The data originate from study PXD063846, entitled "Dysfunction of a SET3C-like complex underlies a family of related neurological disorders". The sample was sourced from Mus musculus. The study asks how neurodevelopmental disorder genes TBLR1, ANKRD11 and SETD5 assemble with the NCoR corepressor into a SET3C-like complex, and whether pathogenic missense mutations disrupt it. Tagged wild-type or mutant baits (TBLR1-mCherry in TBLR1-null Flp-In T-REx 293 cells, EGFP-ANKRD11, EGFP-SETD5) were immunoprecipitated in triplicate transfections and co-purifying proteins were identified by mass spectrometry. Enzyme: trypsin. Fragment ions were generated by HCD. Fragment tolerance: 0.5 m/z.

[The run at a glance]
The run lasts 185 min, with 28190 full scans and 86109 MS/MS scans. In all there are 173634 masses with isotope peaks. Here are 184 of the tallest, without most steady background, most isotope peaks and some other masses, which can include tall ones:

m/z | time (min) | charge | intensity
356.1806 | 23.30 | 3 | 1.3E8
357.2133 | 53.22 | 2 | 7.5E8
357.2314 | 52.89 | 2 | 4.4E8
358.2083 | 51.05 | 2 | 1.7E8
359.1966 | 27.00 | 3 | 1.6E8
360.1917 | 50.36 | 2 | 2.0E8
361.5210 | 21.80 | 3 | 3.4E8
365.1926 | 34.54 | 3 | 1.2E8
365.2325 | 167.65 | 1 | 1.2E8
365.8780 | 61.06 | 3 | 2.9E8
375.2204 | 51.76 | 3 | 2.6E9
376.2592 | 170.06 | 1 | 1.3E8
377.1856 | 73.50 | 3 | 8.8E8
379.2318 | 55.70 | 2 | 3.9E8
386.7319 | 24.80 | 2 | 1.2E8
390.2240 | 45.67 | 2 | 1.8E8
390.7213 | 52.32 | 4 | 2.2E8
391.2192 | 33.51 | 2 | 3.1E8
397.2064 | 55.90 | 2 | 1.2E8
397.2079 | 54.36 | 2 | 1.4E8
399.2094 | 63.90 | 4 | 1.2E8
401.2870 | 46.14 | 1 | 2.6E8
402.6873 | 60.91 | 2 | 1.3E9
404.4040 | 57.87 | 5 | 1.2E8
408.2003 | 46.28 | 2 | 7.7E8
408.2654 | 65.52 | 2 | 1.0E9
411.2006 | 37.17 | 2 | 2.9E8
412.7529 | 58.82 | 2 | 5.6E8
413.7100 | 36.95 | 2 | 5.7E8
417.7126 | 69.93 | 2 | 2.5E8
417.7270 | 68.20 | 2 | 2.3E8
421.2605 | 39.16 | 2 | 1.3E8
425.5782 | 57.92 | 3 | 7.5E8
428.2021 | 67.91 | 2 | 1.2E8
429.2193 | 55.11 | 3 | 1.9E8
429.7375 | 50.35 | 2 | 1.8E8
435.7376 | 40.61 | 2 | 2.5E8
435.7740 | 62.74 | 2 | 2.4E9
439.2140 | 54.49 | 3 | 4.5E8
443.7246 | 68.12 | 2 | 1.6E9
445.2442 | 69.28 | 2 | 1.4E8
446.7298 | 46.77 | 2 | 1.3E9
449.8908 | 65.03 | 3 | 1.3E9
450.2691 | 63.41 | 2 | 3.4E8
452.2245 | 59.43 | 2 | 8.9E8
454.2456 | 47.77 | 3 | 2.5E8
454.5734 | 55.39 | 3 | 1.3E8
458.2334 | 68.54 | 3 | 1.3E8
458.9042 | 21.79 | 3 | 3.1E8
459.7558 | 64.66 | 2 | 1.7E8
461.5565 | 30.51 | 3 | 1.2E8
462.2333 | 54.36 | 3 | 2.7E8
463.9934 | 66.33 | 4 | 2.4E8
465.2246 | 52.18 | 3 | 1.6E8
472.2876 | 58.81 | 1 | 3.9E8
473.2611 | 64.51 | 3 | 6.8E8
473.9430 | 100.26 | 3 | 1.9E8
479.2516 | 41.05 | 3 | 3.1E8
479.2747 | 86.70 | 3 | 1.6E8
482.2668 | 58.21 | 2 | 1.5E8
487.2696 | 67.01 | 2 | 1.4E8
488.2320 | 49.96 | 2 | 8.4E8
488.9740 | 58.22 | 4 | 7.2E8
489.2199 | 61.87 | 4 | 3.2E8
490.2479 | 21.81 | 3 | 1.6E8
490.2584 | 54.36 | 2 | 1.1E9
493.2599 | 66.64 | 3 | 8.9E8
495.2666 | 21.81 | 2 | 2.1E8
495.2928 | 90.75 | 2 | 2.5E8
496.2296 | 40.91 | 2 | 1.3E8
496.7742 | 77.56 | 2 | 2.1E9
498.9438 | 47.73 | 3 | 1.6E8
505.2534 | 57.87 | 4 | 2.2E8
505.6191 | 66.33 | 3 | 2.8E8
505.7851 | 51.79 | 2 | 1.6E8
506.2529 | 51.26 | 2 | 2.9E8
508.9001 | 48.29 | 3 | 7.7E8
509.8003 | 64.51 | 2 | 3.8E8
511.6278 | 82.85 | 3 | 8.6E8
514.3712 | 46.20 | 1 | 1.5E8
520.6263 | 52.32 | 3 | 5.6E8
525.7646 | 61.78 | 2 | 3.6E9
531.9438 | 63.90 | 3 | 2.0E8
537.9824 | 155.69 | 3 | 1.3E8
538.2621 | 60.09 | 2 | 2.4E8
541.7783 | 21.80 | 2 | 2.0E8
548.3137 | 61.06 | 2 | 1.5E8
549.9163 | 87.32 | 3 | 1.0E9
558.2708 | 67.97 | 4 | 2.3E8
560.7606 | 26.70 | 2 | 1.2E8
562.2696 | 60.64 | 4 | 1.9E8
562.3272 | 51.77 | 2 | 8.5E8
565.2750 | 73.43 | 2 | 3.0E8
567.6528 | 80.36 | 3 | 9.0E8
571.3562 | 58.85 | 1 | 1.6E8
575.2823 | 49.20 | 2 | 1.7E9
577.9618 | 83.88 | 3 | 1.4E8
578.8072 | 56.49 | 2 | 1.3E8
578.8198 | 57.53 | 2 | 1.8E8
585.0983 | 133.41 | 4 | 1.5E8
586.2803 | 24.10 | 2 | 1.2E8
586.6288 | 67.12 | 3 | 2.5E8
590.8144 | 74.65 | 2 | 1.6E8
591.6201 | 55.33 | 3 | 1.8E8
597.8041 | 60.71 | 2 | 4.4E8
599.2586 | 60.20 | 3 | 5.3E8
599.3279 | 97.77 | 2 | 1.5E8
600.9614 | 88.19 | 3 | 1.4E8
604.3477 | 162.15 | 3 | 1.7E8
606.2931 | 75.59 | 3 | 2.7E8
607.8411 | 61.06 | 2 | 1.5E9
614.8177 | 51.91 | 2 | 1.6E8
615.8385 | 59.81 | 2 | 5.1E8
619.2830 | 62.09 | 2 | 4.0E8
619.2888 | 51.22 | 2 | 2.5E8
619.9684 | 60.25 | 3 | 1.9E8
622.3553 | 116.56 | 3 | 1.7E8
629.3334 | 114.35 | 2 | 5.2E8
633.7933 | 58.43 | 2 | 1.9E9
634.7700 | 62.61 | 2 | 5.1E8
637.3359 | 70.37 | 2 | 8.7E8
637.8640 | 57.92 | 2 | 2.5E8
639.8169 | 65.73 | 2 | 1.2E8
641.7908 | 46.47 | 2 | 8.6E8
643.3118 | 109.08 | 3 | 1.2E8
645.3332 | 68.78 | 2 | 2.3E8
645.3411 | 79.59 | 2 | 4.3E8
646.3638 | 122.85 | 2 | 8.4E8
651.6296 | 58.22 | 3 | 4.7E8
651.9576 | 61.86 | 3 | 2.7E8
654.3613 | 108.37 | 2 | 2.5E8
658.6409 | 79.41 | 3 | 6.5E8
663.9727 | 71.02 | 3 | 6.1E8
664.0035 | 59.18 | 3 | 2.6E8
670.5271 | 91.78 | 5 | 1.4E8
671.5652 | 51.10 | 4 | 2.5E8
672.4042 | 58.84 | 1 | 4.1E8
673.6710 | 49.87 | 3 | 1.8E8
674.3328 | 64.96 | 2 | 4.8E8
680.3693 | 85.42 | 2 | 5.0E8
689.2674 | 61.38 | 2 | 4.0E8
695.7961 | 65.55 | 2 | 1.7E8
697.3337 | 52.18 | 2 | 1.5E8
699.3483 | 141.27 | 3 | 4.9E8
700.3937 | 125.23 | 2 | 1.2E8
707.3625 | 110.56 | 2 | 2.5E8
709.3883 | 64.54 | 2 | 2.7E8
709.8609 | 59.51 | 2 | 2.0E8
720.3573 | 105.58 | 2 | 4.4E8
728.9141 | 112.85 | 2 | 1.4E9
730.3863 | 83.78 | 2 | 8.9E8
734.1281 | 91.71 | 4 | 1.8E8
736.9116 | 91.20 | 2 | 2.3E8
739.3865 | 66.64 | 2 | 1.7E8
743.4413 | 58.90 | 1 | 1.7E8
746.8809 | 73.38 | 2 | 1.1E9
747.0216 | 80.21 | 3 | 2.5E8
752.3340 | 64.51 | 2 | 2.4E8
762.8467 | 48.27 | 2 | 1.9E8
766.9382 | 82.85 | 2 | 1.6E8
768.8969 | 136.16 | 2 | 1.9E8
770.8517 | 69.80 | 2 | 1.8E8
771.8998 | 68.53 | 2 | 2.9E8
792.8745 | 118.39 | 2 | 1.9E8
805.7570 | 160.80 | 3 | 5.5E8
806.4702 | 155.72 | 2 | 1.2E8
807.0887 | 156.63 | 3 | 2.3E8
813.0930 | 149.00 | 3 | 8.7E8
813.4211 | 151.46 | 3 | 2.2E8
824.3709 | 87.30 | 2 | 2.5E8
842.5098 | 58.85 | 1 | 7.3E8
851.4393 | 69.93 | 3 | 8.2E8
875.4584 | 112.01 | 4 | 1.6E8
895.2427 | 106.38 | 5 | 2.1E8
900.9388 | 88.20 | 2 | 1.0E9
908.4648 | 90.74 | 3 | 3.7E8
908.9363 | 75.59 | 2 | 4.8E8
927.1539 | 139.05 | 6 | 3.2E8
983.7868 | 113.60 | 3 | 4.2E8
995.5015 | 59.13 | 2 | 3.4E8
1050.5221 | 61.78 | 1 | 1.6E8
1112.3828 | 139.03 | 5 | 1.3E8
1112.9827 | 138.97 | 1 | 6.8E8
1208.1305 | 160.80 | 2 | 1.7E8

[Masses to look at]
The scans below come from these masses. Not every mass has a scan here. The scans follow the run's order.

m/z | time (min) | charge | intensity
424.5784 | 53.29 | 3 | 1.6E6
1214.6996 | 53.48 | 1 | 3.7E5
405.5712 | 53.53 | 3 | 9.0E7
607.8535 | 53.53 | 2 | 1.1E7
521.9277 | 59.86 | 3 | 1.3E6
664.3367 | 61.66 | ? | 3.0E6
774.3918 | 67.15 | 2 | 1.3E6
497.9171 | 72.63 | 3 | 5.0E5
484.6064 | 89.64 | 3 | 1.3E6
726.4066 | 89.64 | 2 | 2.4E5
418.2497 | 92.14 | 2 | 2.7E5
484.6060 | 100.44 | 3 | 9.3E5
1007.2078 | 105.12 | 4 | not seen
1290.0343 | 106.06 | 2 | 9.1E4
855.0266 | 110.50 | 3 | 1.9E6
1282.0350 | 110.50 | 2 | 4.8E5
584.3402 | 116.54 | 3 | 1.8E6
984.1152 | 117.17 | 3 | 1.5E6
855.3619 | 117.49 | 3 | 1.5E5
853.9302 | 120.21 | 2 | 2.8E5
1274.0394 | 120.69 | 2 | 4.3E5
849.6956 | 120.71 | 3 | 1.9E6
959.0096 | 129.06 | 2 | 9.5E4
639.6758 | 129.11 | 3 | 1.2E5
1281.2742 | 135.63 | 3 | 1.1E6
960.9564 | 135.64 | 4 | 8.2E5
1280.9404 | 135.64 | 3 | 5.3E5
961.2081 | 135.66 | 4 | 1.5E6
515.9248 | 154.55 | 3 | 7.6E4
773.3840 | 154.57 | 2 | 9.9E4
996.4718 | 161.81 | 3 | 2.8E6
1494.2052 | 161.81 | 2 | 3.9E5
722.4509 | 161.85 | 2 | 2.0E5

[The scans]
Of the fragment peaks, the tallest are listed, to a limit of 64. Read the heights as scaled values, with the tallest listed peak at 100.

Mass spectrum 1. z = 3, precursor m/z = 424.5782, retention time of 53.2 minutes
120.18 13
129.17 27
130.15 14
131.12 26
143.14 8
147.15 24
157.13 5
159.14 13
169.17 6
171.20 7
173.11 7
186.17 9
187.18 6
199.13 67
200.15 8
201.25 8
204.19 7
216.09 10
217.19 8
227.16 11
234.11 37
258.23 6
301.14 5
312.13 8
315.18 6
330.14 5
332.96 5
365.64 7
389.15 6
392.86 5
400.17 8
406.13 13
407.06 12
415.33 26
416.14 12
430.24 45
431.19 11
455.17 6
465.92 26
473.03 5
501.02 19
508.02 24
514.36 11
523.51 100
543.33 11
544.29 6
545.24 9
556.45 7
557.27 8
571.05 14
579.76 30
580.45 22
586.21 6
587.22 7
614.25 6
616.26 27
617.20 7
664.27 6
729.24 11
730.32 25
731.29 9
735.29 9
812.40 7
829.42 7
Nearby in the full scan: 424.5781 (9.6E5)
Best match: LIDTVK[Carbamidomethyl]DPVSK (fairly high, 90%)
Explained peaks: 147.15 = y1, 234.11 = y2, 430.24 = y4, 545.24 = y5, 730.32 = y6, 365.64 = y6++, 829.42 = y7, 415.33 = y7++, 465.92 = y8++, 523.51 = y9++, 579.76 = y10++, 227.16 = b2, 129.17 = y1-H2O, 315.18 = y3-H2O, 812.40 = y7-NH3, 199.13 = a2, 216.09 = y2-H2O or y4++, 431.19 = y4 iso1, 731.29 = y6 iso1

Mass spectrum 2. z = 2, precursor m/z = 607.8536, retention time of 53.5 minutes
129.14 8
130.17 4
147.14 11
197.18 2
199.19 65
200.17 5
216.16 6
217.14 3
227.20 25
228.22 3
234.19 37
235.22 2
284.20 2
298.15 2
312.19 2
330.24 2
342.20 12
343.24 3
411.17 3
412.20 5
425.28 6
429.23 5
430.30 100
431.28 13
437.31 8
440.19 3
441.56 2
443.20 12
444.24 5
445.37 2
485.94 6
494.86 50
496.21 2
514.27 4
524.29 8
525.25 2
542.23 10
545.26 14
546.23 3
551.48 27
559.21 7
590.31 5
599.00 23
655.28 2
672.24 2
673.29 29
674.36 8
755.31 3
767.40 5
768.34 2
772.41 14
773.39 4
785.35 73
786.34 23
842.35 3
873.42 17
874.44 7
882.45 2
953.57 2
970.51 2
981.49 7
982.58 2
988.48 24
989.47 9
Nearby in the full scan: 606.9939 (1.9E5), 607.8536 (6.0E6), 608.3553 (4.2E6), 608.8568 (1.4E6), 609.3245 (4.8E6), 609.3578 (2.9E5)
Compared with scan 1, the neutral mass is about 57.02 Da lighter. Recurring here: scan 1's b2, y1, y2, y4 and y5. Shifted by that mass, divided by the ion's charge: that scan's y6 to 673.29, y7 to 772.41, y8++ to 437.31, y9++ to 494.86, y10++ to 551.48.
Best match: LIDTVKDPVSK (high, 99%)
Explained peaks: 147.14 = y1, 234.19 = y2, 430.30 = y4, 545.26 = y5, 673.29 = y6, 772.41 = y7, 873.42 = y8, 437.31 = y8++, 988.48 = y9, 494.86 = y9++, 551.48 = y10++, 227.20 = b2, 342.20 = b3, 443.20 = b4, 542.23 = b5, 785.35 = b7, 882.45 = b8, 981.49 = b9, 129.14 = y1-H2O, 216.16 = y2-H2O, 412.20 = y4-H2O, 655.28 = y6-H2O, 755.31 = y7-NH3, 970.51 = y9-H2O, 425.28 = b4-H2O, 524.29 = b5-H2O, 767.40 = b7-H2O, 199.19 = a2, 514.27 = a5, 599.00 = precursor-H2O++, 431.28 = y4 iso1, 525.25 = b5-H2O iso1, 546.23 = y5 iso1, 674.36 = y6 iso1, 773.39 = y7 iso1, 786.34 = b7 iso1, 874.44 = y8 iso1, 982.58 = b9 iso1, 989.47 = y9 iso1

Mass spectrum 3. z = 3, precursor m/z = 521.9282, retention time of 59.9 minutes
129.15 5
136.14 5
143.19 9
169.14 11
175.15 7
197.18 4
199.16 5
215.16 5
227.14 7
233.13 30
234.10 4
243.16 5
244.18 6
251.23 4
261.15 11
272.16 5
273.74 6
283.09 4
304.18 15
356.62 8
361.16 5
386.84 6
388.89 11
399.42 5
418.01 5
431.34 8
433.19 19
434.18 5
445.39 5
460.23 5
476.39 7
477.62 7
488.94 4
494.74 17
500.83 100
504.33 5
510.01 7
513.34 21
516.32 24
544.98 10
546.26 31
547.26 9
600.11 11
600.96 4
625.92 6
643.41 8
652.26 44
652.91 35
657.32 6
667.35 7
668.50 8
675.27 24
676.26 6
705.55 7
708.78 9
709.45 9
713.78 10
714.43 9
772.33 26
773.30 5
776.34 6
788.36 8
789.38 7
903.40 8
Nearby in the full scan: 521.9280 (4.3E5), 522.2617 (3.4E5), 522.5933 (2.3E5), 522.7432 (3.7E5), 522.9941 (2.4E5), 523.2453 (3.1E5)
Best match: M[Oxidation]LSQK[Carbamidomethyl]DLEIEER (medium, 65%)
Explained peaks: 175.15 = y1, 304.18 = y2, 433.19 = y3, 546.26 = y4, 675.27 = y5, 788.36 = y6, 903.40 = y7, 544.98 = y8++, 652.26 = y10++, 708.78 = y11++, 261.15 = b2, 776.34 = b6, 388.89 = b6++, 445.39 = b7++, 657.32 = y5-H2O, 243.16 = b2-H2O, 500.83 = b8-H2O++, 233.13 = a2, 434.18 = y3 iso1, 547.26 = y4 iso1, 676.26 = y5 iso1

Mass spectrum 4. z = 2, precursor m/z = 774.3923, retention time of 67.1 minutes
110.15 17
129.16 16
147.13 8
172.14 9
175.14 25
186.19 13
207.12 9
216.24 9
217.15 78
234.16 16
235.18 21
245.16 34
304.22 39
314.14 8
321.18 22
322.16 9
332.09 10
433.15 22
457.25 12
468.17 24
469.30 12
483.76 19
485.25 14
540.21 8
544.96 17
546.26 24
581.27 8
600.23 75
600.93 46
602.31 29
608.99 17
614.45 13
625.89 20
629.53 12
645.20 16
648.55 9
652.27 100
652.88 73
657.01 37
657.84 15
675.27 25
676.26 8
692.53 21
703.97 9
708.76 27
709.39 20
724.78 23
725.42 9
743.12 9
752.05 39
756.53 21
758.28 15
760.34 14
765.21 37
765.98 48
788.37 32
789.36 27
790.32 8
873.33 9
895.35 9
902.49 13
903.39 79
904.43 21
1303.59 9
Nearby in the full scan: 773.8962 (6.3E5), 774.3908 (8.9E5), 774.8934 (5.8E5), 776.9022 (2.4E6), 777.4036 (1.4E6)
Best match: MLSQK[Carbamidomethyl]DLEIEER (fairly high, 90%)
Explained peaks: 175.14 = y1, 433.15 = y3, 546.26 = y4, 675.27 = y5, 788.37 = y6, 903.39 = y7, 544.96 = y8++, 608.99 = y9++, 1303.59 = y10, 652.27 = y10++, 708.76 = y11++, 245.16 = b2, 332.09 = b3, 645.20 = b5, 760.34 = b6, 873.33 = b7, 314.14 = b3-H2O, 217.15 = a2, 304.22 = y2 or a3, 765.21 = precursor-H2O++, 676.26 = y5 iso1, 904.43 = y7 iso1

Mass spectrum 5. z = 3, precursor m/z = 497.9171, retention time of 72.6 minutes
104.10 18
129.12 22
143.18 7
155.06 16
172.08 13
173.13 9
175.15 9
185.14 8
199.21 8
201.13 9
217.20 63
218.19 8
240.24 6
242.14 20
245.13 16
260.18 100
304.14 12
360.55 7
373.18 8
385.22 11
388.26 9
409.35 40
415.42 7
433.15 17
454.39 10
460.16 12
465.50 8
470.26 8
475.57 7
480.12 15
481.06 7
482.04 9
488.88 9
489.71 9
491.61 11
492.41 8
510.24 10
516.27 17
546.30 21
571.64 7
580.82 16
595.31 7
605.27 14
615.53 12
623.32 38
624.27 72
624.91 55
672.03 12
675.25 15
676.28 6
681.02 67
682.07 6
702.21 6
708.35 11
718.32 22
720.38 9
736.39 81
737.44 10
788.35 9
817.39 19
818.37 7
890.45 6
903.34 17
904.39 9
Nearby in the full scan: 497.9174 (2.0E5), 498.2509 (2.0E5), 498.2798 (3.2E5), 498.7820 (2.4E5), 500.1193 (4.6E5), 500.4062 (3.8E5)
Relative to scan 4, the neutral mass is about 56.04 Da lighter. Recurring here: that scan's b2, y1, y3, y4, y5, y6 and y7. Moved by the same mass, divided by the ion's charge: that scan's b7 to 817.39, y9++ to 580.82, y10++ to 624.27, y11++ to 681.02.
Best match: MLSQ[Deamidated]KDLEIEER (high, 98%)
Explained peaks: 175.15 = y1, 304.14 = y2, 433.15 = y3, 546.30 = y4, 675.25 = y5, 788.35 = y6, 903.34 = y7, 516.27 = y8++, 580.82 = y9++, 624.27 = y10++, 681.02 = y11++, 245.13 = b2, 817.39 = b7, 409.35 = b7++, 217.20 = a2 or y3++, 104.10 = immonium M, 676.28 = y5 iso1, 818.37 = b7 iso1, 904.39 = y7 iso1

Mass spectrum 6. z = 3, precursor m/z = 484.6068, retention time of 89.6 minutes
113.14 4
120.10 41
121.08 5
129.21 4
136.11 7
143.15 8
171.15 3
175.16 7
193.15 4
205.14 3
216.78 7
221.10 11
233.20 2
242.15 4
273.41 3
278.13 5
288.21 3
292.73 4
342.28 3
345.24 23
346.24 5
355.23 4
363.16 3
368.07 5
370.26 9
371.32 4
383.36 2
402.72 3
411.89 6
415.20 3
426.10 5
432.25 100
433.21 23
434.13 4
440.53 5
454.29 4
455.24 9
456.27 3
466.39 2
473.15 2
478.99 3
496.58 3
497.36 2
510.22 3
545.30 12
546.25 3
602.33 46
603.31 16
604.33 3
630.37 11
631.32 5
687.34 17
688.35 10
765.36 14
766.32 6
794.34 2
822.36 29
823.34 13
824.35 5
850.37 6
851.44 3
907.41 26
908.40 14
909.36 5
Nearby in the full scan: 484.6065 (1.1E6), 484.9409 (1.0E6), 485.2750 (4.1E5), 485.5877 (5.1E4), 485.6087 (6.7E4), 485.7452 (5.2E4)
Best match: KSGLLFGM[Oxidation]GLSGIR (high, 99%)
Explained peaks: 175.16 = y1, 288.21 = y2, 345.24 = y3, 432.25 = y4, 545.30 = y5, 602.33 = y6, 850.37 = b8, 907.41 = b9, 454.29 = b9++, 415.20 = y4-NH3, 630.37 = b13-H2O++, 120.10 = immonium F, 433.21 = y4 iso1, 546.25 = y5 iso1, 603.31 = y6 iso1, 851.44 = b8 iso1, 908.40 = b9 iso1

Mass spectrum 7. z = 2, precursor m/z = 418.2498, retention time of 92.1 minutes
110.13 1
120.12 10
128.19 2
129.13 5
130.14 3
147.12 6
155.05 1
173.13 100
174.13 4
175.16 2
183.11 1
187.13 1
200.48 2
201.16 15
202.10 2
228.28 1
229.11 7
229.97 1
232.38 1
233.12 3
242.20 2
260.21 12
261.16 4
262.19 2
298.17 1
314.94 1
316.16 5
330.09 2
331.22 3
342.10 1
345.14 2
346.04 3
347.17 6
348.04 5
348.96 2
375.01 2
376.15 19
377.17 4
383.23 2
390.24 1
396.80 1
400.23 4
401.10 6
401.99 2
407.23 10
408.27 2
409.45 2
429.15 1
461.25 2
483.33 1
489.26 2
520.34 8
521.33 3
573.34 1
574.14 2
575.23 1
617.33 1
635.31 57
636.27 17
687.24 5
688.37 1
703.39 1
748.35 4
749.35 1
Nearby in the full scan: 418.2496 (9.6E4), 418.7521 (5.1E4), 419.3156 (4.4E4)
Best match: SLDIFIK (medium, 80%); else SLDLFIK (very low, 10%)
Mass alone cannot separate the I and L versions.
Explained peaks (best match): 147.12 = y1, 260.21 = y2, 407.23 = y3, 520.34 = y4, 635.31 = y5, 201.16 = b2, 316.16 = b3, 129.13 = y1-H2O, 242.20 = y2-H2O, 173.13 = a2, 120.12 = immonium F, 408.27 = y3 iso1, 521.33 = y4 iso1, 636.27 = y5 iso1

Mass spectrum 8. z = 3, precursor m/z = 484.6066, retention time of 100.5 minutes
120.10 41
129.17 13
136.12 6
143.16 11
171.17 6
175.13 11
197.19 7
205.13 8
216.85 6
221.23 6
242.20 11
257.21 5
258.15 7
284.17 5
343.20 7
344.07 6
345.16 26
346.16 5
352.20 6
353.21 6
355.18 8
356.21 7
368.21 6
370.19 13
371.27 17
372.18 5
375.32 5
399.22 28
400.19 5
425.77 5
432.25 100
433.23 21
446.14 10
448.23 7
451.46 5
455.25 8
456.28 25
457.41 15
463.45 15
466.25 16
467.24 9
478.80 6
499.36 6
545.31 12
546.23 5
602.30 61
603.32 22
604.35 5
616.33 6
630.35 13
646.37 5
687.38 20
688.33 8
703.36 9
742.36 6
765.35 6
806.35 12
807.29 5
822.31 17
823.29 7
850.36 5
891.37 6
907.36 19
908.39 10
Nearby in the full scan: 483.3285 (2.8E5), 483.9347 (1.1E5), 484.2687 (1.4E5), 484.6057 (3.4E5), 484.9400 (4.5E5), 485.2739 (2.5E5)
The same precursor as scan 6, but 11 min later. The peaks in common include that scan's b8, b9, y1, y3, y4, y5 and y6.
Best match: KSGLLFGM[Oxidation]GLSGIR (high, 99%)
Explained peaks: 175.13 = y1, 345.16 = y3, 432.25 = y4, 545.31 = y5, 602.30 = y6, 375.32 = y7++, 806.35 = y8, 499.36 = b5, 646.37 = b6, 703.36 = b7, 352.20 = b7++, 850.36 = b8, 425.77 = b8++, 907.36 = b9, 368.21 = b4-H2O, 630.35 = b13-H2O++, 120.10 = immonium F, 433.23 = y4 iso1, 546.23 = y5 iso1, 603.32 = y6 iso1, 807.29 = y8 iso1, 908.39 = b9 iso1

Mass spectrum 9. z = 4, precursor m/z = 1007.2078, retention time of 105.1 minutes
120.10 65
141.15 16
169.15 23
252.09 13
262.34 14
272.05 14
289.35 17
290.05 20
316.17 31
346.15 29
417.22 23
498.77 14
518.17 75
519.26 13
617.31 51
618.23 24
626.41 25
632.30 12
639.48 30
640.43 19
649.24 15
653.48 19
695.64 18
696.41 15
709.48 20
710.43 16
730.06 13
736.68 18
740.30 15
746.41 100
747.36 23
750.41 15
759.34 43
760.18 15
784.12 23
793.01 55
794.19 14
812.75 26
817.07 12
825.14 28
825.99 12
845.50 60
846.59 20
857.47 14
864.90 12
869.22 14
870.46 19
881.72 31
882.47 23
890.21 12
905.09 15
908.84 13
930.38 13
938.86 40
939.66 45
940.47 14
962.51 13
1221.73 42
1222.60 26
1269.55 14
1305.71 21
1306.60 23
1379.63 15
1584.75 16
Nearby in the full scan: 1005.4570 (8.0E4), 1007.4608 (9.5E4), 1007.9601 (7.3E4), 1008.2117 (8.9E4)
Best match: GINQHVQNGYHGIVMNNFEC[Carbamidomethyl]EPAFYTC[Carbamidomethyl]VEVTAGNR (high, 99%)
Explained peaks: 346.15 = y3, 417.22 = y4, 518.17 = y5, 617.31 = y6, 746.41 = y7, 845.50 = y8, 1269.55 = y11, 1584.75 = y14, 793.01 = y14++, 857.47 = y15++, 649.24 = b6, 653.48 = b12++, 825.14 = b15++, 881.72 = b16++, 938.86 = b17++, 1221.73 = b21++, 272.05 = y2-NH3, 632.30 = b6-NH3, 626.41 = b17+++ or y11-H2O++, 759.34 = b14++ or b7-H2O, 1305.71 = b23++ or b12, 120.10 = immonium F, 519.26 = y5 iso1, 618.23 = y6 iso1, 747.36 = y7 iso1, 846.59 = y8 iso1

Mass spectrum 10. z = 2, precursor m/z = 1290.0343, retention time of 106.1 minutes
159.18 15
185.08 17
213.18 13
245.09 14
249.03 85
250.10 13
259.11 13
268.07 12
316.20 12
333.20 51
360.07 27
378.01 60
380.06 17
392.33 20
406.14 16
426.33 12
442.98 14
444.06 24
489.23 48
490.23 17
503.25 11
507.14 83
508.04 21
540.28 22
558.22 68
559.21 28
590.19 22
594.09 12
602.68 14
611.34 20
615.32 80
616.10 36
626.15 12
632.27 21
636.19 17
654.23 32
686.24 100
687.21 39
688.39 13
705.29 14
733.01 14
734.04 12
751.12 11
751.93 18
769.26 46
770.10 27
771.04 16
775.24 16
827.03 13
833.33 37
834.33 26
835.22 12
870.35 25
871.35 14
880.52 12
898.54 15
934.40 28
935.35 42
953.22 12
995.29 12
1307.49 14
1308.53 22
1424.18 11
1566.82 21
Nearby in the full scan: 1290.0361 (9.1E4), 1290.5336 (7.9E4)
Best match: M[Oxidation]TEEFDEDSGDYPLTM[Oxidation]AGPQWK (high, 99%)
Explained peaks: 333.20 = y2, 558.22 = y4, 615.32 = y5, 686.24 = y6, 833.33 = y7, 934.40 = y8, 1307.49 = y11, 1566.82 = y14, 249.03 = b2, 378.01 = b3, 507.14 = b4, 654.23 = b5, 769.26 = b6, 316.20 = y2-NH3, 540.28 = y4-H2O, 360.07 = b3-H2O, 489.23 = b4-H2O, 636.19 = b5-H2O, 995.29 = b8-H2O, 626.15 = a5, 870.35 = a7, 159.18 = immonium W, 490.23 = b4-H2O iso1, 508.04 = b4 iso1, 559.21 = y4 iso1, 687.21 = y6 iso1, 770.10 = b6 iso1, 834.33 = y7 iso1

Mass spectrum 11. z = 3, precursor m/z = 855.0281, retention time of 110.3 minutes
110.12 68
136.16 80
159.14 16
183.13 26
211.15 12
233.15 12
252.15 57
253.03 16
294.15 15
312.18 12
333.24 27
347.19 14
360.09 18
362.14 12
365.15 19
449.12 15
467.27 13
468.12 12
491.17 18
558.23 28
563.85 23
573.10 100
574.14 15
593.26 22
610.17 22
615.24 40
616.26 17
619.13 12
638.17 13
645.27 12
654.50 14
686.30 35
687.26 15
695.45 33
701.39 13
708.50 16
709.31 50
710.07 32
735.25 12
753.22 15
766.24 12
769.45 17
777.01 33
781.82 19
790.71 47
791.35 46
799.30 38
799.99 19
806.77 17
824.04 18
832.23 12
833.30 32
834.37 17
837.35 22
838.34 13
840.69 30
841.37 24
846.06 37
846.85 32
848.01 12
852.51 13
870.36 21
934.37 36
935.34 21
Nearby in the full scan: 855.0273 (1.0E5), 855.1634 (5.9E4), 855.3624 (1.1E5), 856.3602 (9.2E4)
Relative to scan 10, this peptide measures about 15.99 Da lighter. The peaks in common include scan 10's y2, y4, y5, y6, y7 and y8. Moved by the same mass: scan 10's b2 to 233.15, b3 to 362.14, b4 to 491.17, b5 to 638.17, b6 to 753.22.
Best match: MTEEFDEDSGDYPLTM[Oxidation]AGPQWK (high, 99%)
Explained peaks: 333.24 = y2, 558.23 = y4, 615.24 = y5, 686.30 = y6, 833.30 = y7, 934.37 = y8, 654.50 = y11++, 841.37 = y15++, 233.15 = b2, 362.14 = b3, 491.17 = b4, 638.17 = b5, 753.22 = b6, 701.39 = b12-H2O++, 610.17 = a5, 136.16 = immonium Y, 159.14 = immonium W, 616.26 = y5 iso1, 687.26 = y6 iso1, 834.37 = y7 iso1, 935.34 = y8 iso1

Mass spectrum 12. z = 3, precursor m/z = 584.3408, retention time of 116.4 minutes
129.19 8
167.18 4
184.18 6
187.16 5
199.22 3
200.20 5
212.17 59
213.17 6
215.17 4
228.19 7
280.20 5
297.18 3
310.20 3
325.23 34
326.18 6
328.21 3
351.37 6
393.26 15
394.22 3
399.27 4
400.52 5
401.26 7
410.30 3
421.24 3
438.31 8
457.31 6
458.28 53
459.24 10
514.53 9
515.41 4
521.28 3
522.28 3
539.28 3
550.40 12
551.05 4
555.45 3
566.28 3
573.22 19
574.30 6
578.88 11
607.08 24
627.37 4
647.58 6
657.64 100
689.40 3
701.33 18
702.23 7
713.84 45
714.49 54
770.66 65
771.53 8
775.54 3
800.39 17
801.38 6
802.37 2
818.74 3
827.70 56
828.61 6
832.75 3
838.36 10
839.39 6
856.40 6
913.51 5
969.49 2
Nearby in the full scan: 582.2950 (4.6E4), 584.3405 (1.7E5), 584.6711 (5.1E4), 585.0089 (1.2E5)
Best match: PNIITLADIVKDPVSR (high, 99%)
Explained peaks: 458.28 = y4, 573.22 = y5, 701.33 = y6, 800.39 = y7, 913.51 = y8, 457.31 = y8++, 550.40 = y10++, 607.08 = y11++, 657.64 = y12++, 713.84 = y13++, 770.66 = y14++, 827.70 = y15++, 212.17 = b2, 325.23 = b3, 438.31 = b4, 539.28 = b5, 838.36 = b8, 647.58 = b12++, 421.24 = b4-NH3, 521.28 = b5-H2O, 522.28 = b5-NH3, 184.18 = a2, 297.18 = a3, 459.24 = y4 iso1, 574.30 = y5 iso1, 702.23 = y6 iso1, 801.38 = y7 iso1, 839.39 = b8 iso1

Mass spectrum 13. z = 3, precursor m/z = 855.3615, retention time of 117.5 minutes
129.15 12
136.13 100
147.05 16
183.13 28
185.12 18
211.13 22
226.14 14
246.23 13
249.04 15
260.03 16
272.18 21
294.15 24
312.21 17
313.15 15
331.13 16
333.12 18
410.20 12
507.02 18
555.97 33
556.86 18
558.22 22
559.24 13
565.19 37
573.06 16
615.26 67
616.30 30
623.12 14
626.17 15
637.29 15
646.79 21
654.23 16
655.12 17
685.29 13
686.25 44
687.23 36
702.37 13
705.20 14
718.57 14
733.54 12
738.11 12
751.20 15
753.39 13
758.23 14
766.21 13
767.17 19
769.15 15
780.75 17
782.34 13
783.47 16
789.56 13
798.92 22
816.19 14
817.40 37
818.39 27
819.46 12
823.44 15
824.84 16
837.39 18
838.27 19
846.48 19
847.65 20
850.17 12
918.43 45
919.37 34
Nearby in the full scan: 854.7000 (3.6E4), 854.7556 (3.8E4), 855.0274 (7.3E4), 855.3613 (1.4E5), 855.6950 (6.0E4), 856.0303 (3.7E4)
Best match: M[Oxidation]TEEFDEDSGDYPLTMAGPQWK as its M+1 isotope (high, 99%)
Explained peaks: 147.05 = y1, 333.12 = y2, 558.22 = y4, 615.26 = y5, 686.25 = y6, 817.40 = y7, 918.43 = y8, 565.19 = y10++, 646.79 = y11++, 249.04 = b2, 507.02 = b4, 654.23 = b5, 769.15 = b6, 823.44 = b14++, 751.20 = b6-H2O, 626.17 = a5, 136.13 = immonium Y, 616.30 = y5 iso1

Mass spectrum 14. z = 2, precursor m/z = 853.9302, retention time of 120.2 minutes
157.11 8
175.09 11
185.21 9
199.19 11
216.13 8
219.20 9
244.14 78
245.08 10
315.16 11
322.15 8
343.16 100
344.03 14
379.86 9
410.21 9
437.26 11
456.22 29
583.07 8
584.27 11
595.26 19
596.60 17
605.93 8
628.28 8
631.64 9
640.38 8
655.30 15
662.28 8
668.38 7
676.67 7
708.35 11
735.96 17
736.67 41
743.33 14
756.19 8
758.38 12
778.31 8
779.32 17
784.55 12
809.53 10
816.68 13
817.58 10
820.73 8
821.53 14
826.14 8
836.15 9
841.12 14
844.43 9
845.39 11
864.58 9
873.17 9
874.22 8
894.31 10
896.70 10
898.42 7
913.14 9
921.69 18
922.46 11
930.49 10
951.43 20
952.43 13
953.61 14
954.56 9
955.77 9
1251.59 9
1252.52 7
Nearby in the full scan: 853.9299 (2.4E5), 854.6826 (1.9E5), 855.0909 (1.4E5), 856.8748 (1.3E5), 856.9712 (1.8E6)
Best match: [Carbamidomethyl]-ADVIQATGDAIC[Carbamidomethyl]IFR (medium, 75%)
Explained peaks: 175.09 = y1, 322.15 = y2, 595.26 = y4, 708.35 = y5, 779.32 = y6, 894.31 = y7, 951.43 = y8, 1251.59 = y11, 244.14 = b2, 343.16 = b3, 456.22 = b4, 584.27 = b5, 655.30 = b6, 157.11 = y1-H2O, 216.13 = a2, 315.16 = a3, 952.43 = y8 iso1, 1252.52 = y11 iso1

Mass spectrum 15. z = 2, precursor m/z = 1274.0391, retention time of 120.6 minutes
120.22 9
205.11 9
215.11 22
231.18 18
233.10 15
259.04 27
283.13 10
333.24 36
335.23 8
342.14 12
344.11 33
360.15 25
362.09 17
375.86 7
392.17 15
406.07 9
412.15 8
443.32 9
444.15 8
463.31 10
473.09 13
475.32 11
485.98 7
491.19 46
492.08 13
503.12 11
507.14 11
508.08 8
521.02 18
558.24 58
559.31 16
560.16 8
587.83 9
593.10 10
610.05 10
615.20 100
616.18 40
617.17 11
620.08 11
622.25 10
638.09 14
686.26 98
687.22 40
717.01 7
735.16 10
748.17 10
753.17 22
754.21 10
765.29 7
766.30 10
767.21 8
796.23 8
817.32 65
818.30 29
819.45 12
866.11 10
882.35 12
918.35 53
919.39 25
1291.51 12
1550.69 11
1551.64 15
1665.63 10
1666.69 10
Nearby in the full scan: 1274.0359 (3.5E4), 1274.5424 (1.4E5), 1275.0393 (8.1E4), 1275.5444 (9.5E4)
Relative to scan 11, the neutral mass is about 16.00 Da lighter. Shared peaks include scan 11's b3, b4, b5, b6, y2, y4, y5 and y6. Moved by the same mass: scan 11's y7 to 817.32, y8 to 918.35.
Best match: MTEEFDEDSGDYPLTMAGPQWK (high, 99%)
Explained peaks: 333.24 = y2, 558.24 = y4, 615.20 = y5, 686.26 = y6, 817.32 = y7, 918.35 = y8, 1291.51 = y11, 1550.69 = y14, 1665.63 = y15, 233.10 = b2, 362.09 = b3, 491.19 = b4, 638.09 = b5, 753.17 = b6, 882.35 = b7, 215.11 = b2-H2O, 344.11 = b3-H2O, 473.09 = b4-H2O, 620.08 = b5-H2O, 735.16 = b6-H2O, 205.11 = a2, 492.08 = b4 iso1, 559.31 = y4 iso1, 616.18 = y5 iso1, 687.22 = y6 iso1, 754.21 = b6 iso1, 818.30 = y7 iso1, 919.39 = y8 iso1, 1666.69 = y15 iso1

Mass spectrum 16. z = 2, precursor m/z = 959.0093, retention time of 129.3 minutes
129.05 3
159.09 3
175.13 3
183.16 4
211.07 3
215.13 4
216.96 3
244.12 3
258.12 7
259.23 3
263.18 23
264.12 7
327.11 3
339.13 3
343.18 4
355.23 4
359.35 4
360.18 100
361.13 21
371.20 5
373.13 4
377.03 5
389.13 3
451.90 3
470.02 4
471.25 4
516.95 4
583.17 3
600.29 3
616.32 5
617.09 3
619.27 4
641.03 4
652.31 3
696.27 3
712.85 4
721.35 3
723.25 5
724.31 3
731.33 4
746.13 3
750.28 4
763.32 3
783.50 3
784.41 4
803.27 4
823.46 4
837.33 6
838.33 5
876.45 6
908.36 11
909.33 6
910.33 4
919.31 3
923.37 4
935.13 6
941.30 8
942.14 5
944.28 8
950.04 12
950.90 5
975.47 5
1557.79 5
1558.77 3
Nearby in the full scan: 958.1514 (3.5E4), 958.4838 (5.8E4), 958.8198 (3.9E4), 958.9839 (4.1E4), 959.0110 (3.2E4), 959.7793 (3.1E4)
Best match: KDQVEYLVQQNVIPPF (high, 99%)
Explained peaks: 263.18 = y2, 360.18 = y3, 244.12 = b2, 471.25 = b4, 600.29 = b5, 763.32 = b6, 876.45 = b7, 975.47 = b8, 1557.79 = b13, 343.18 = y3-NH3, 355.23 = b3-NH3, 583.17 = b5-NH3, 950.04 = precursor-H2O++, 361.13 = y3 iso1, 1558.77 = b13 iso1

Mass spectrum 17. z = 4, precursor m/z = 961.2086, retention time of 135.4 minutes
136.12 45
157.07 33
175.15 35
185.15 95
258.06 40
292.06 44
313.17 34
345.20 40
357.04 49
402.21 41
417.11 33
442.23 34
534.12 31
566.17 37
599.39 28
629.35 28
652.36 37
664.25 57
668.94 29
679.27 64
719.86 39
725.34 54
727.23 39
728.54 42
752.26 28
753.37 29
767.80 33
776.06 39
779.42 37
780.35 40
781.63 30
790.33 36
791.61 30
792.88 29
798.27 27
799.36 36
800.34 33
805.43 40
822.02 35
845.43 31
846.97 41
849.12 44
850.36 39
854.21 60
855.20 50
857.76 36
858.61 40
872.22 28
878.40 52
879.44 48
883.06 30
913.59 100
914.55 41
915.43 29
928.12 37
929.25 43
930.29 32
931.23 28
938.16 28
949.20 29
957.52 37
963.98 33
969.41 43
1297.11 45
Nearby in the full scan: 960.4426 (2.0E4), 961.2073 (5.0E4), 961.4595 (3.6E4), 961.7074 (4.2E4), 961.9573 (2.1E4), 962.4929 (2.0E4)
Best match: LAQEPC[Carbamidomethyl]YHEIITLEQYQLC[Carbamidomethyl]ALAINDEC[Carbamidomethyl]YQVR as its M+1 isotope (fairly high, 85%)
Explained peaks: 175.15 = y1, 402.21 = y3, 725.34 = y5, 969.41 = y7, 185.15 = b2, 313.17 = b3, 442.23 = b4, 728.54 = b12++, 913.59 = b15++, 668.94 = b11-H2O++, 157.07 = y1-H2O or a2, 136.12 = immonium Y

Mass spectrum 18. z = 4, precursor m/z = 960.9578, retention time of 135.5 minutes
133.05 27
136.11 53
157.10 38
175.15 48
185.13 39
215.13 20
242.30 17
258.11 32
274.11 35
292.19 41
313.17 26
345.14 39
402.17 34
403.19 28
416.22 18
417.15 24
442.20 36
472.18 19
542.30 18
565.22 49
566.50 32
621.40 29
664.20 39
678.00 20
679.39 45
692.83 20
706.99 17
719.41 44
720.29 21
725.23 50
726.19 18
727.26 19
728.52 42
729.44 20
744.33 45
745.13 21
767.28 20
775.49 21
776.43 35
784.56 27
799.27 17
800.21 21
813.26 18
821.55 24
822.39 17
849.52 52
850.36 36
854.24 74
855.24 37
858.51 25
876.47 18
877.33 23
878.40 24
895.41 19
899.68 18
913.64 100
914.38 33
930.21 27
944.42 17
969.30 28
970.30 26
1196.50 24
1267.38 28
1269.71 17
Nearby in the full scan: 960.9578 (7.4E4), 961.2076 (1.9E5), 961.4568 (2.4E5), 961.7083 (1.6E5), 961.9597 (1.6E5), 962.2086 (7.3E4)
Best match: LAQEPC[Carbamidomethyl]YHEIITLEQYQLC[Carbamidomethyl]ALAINDEC[Carbamidomethyl]YQVR (high, 99%)
Explained peaks: 175.15 = y1, 274.11 = y2, 402.17 = y3, 565.22 = y4, 725.23 = y5, 854.24 = y6, 969.30 = y7, 542.30 = y8++, 1196.50 = y9, 1267.38 = y10, 185.13 = b2, 313.17 = b3, 442.20 = b4, 621.40 = b10++, 678.00 = b11++, 728.52 = b12++, 849.52 = b14++, 913.64 = b15++, 157.10 = a2, 136.11 = immonium Y, 726.19 = y5 iso1, 855.24 = y6 iso1

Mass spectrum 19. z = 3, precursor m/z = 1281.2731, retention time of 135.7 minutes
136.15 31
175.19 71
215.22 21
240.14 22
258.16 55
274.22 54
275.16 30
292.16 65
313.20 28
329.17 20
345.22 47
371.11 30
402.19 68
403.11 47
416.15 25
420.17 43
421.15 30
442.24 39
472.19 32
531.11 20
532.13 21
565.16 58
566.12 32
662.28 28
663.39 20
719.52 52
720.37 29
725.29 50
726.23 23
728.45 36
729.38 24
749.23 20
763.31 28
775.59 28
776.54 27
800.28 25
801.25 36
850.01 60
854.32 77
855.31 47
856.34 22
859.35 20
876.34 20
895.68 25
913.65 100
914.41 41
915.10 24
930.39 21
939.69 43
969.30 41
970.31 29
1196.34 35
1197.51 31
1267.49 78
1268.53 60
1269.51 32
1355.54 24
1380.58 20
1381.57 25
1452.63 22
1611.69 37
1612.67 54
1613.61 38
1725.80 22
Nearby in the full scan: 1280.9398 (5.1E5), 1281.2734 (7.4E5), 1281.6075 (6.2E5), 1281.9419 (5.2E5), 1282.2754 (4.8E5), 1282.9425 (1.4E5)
Best match: LAQEPC[Carbamidomethyl]YHEIITLEQYQLC[Carbamidomethyl]ALAINDEC[Carbamidomethyl]YQVR as its M+1 isotope (low, 60%); else LAQEPC[Carbamidomethyl]YHEIITLEQYQLC[Carbamidomethyl]ALAIN[Deamidated]DEC[Carbamidomethyl]YQVR (very low, 20%); else LAQEPC[Carbamidomethyl]YHEIITLEQYQLC[Carbamidomethyl]ALAINDEC[Carbamidomethyl]YQ[Deamidated]VR (very low, 10%)
Explained peaks (best match): 175.19 = y1, 274.22 = y2, 402.19 = y3, 725.29 = y5, 854.32 = y6, 969.30 = y7, 1196.34 = y9, 1267.49 = y10, 1380.58 = y11, 1611.69 = y13, 313.20 = b3, 442.24 = b4, 728.45 = b12++, 913.65 = b15++, 565.16 = y4 or b9++, 136.15 = immonium Y, 726.23 = y5 iso1, 855.31 = y6 iso1, 970.31 = y7 iso1, 1197.51 = y9 iso1, 1268.53 = y10 iso1

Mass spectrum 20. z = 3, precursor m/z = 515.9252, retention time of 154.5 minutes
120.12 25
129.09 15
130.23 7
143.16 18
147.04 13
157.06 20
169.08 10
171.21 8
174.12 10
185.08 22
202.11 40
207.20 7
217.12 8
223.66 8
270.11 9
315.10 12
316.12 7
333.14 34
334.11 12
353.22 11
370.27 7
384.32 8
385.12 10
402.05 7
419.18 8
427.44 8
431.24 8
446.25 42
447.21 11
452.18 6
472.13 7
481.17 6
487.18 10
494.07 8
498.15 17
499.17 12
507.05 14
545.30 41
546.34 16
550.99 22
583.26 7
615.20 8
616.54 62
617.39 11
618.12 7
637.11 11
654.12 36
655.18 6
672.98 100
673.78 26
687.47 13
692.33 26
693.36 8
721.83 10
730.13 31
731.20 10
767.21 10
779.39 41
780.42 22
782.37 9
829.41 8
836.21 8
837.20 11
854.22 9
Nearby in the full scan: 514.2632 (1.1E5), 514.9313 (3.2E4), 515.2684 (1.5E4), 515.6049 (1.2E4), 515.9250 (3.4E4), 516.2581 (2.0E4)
Best match: SNLMDAISFVLGEK plus a sodium ion in place of a proton (+21.982 Da), site not determined (fairly high, 90%)
Explained peaks: 147.04 = y1, 333.14 = y3, 446.25 = y4, 545.30 = y5, 692.33 = y6, 779.39 = y7, 616.54 = y11++, 672.98 = y12++, 730.13 = y13++, 202.11 = b2, 315.10 = b3, 583.26 = b5, 654.12 = b6, 767.21 = b7, 384.32 = b7++, 854.22 = b8, 129.09 = y1-H2O, 174.12 = a2, 550.99 = y10++ or b10++, 120.12 = immonium F, 447.21 = y4 iso1, 546.34 = y5 iso1, 655.18 = b6 iso1, 693.36 = y6 iso1, 780.42 = y7 iso1

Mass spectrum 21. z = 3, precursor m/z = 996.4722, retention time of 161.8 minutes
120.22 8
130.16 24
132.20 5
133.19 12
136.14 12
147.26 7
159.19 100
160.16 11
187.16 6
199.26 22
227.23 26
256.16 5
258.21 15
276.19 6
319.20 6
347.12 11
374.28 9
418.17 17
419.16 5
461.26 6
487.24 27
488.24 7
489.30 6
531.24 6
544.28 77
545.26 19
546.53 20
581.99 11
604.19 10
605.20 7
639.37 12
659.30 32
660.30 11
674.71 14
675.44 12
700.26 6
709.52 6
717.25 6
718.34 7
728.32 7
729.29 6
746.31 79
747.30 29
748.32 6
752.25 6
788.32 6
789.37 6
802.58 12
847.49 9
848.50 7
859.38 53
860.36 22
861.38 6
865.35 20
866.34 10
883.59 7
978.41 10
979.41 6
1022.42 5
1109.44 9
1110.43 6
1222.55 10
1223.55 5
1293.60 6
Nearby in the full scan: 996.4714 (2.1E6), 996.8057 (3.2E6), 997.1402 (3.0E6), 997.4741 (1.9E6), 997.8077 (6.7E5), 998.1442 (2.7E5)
Best match: LLFSSDSDLLADAC[Carbamidomethyl]WALSYLSDGPNEK (high, 99%)
Explained peaks: 276.19 = y2, 487.24 = y4, 544.28 = y5, 659.30 = y6, 746.31 = y7, 859.38 = y8, 1022.42 = y9, 1109.44 = y10, 1222.55 = y11, 1293.60 = y12, 227.23 = b2, 374.28 = b3, 461.26 = b4, 865.35 = b8, 978.41 = b9, 581.99 = b11++, 639.37 = b12++, 674.71 = b13++, 883.59 = b16++, 258.21 = y2-H2O, 728.32 = y7-H2O, 199.26 = a2, 120.22 = immonium F, 136.14 = immonium Y, 159.19 = immonium W, 488.24 = y4 iso1, 545.26 = y5 iso1, 660.30 = y6 iso1, 747.30 = y7 iso1, 860.36 = y8 iso1, 866.34 = b8 iso1, 979.41 = b9 iso1, 1110.43 = y10 iso1, 1223.55 = y11 iso1

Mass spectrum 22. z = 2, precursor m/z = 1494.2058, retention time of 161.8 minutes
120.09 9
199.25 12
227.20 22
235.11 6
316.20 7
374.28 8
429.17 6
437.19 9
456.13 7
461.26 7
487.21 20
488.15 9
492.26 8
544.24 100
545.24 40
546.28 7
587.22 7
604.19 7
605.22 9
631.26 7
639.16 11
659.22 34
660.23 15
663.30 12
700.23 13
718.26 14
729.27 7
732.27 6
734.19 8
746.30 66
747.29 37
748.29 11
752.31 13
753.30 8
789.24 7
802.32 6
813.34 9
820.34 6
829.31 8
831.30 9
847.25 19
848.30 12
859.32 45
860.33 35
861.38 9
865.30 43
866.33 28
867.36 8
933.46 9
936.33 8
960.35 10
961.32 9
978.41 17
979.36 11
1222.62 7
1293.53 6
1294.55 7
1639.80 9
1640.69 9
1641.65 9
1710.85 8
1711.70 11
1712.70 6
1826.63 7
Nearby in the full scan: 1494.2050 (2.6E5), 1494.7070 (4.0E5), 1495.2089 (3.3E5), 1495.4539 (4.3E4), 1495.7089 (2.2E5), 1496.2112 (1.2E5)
The same neutral mass as scan 21, at another charge and at about the same time. The peaks in common include scan 21's b9, y4, y5, y6, y7, y8, y11 and y12.
Best match: LLFSSDSDLLADAC[Carbamidomethyl]WALSYLSDGPNEK (high, 99%)
Explained peaks: 487.21 = y4, 544.24 = y5, 659.22 = y6, 746.30 = y7, 859.32 = y8, 1222.62 = y11, 1293.53 = y12, 1639.80 = y14, 820.34 = y14++, 1710.85 = y15, 227.20 = b2, 374.28 = b3, 461.26 = b4, 663.30 = b6, 865.30 = b8, 978.41 = b9, 729.27 = y7-NH3, 732.27 = b7-H2O, 847.25 = b8-H2O, 960.35 = b9-H2O, 199.25 = a2, 120.09 = immonium F, 488.15 = y4 iso1, 545.24 = y5 iso1, 660.23 = y6 iso1, 747.29 = y7 iso1, 848.30 = b8-H2O iso1, 866.33 = b8 iso1, 979.36 = b9 iso1, 1640.69 = y14 iso1

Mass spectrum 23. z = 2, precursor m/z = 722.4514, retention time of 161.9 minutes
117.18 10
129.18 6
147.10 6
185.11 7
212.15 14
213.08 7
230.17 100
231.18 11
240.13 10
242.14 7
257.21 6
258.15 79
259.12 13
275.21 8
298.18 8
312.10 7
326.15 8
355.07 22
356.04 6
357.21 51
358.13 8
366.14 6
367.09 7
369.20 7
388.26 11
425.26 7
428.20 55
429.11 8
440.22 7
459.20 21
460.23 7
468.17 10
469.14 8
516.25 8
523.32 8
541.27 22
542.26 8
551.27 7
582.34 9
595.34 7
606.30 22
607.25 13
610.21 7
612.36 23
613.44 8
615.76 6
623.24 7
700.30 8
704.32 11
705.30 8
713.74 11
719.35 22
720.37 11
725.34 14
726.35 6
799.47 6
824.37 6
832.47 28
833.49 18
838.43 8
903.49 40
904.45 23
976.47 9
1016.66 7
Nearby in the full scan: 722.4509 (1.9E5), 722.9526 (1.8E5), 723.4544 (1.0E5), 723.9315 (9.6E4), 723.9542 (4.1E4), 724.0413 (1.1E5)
Best match: [Carbamidomethyl]-SLVALALIFAIQK (medium, 75%)
Explained peaks: 147.10 = y1, 275.21 = y2, 388.26 = y3, 459.20 = y4, 606.30 = y5, 719.35 = y6, 832.47 = y7, 903.49 = y8, 1016.66 = y9, 258.15 = b2, 357.21 = b3, 428.20 = b4, 541.27 = b5, 612.36 = b6, 725.34 = b7, 838.43 = b8, 257.21 = y2-H2O, 240.13 = b2-H2O, 523.32 = b5-H2O, 230.17 = a2, 358.13 = b3 iso1, 429.11 = b4 iso1, 460.23 = y4 iso1, 542.26 = b5 iso1, 613.44 = b6 iso1, 720.37 = y6 iso1, 726.35 = b7 iso1, 833.49 = y7 iso1, 904.45 = y8 iso1

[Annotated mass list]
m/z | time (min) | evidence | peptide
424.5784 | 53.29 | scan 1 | LIDTVK[Carbamidomethyl]DPVSK
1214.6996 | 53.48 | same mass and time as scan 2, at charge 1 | LIDTVKDPVSK
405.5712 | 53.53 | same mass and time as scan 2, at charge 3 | LIDTVKDPVSK
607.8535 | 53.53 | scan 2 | LIDTVKDPVSK
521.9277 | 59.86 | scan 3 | M[Oxidation]LSQK[Carbamidomethyl]DLEIEER (uncertain)
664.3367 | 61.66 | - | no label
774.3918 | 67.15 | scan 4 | MLSQK[Carbamidomethyl]DLEIEER
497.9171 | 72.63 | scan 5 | MLSQ[Deamidated]KDLEIEER
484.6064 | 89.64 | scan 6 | KSGLLFGM[Oxidation]GLSGIR
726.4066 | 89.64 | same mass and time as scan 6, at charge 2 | KSGLLFGM[Oxidation]GLSGIR
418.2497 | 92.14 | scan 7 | SLDIFIK (I or L uncertain)
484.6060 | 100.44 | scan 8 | KSGLLFGM[Oxidation]GLSGIR
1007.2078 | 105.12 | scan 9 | GINQHVQNGYHGIVMNNFEC[Carbamidomethyl]EPAFYTC[Carbamidomethyl]VEVTAGNR
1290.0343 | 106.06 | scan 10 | M[Oxidation]TEEFDEDSGDYPLTM[Oxidation]AGPQWK
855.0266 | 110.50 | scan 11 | MTEEFDEDSGDYPLTM[Oxidation]AGPQWK
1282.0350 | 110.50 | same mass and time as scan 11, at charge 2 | MTEEFDEDSGDYPLTM[Oxidation]AGPQWK
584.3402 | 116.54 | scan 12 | PNIITLADIVKDPVSR
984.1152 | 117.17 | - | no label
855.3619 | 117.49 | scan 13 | M[Oxidation]TEEFDEDSGDYPLTMAGPQWK as its M+1 isotope
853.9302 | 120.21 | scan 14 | [Carbamidomethyl]-ADVIQATGDAIC[Carbamidomethyl]IFR (uncertain)
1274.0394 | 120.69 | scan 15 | MTEEFDEDSGDYPLTMAGPQWK
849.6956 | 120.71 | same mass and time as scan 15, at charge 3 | MTEEFDEDSGDYPLTMAGPQWK
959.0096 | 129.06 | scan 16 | KDQVEYLVQQNVIPPF
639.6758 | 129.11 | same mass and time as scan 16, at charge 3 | KDQVEYLVQQNVIPPF
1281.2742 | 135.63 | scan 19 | LAQEPC[Carbamidomethyl]YHEIITLEQYQLC[Carbamidomethyl]ALAINDEC[Carbamidomethyl]YQVR as its M+1 isotope (modification uncertain)
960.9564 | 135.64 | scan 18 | LAQEPC[Carbamidomethyl]YHEIITLEQYQLC[Carbamidomethyl]ALAINDEC[Carbamidomethyl]YQVR
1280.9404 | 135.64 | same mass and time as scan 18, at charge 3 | LAQEPC[Carbamidomethyl]YHEIITLEQYQLC[Carbamidomethyl]ALAINDEC[Carbamidomethyl]YQVR
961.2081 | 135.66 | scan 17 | LAQEPC[Carbamidomethyl]YHEIITLEQYQLC[Carbamidomethyl]ALAINDEC[Carbamidomethyl]YQVR as its M+1 isotope
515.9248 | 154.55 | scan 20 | SNLMDAISFVLGEK plus a sodium ion in place of a proton (+21.982 Da), site not determined
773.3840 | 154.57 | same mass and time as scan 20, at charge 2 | SNLMDAISFVLGEK + a sodium ion in place of a proton (+21.982 Da) (site open)
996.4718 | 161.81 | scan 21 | LLFSSDSDLLADAC[Carbamidomethyl]WALSYLSDGPNEK
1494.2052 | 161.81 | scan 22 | LLFSSDSDLLADAC[Carbamidomethyl]WALSYLSDGPNEK
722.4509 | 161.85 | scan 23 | [Carbamidomethyl]-SLVALALIFAIQK (uncertain)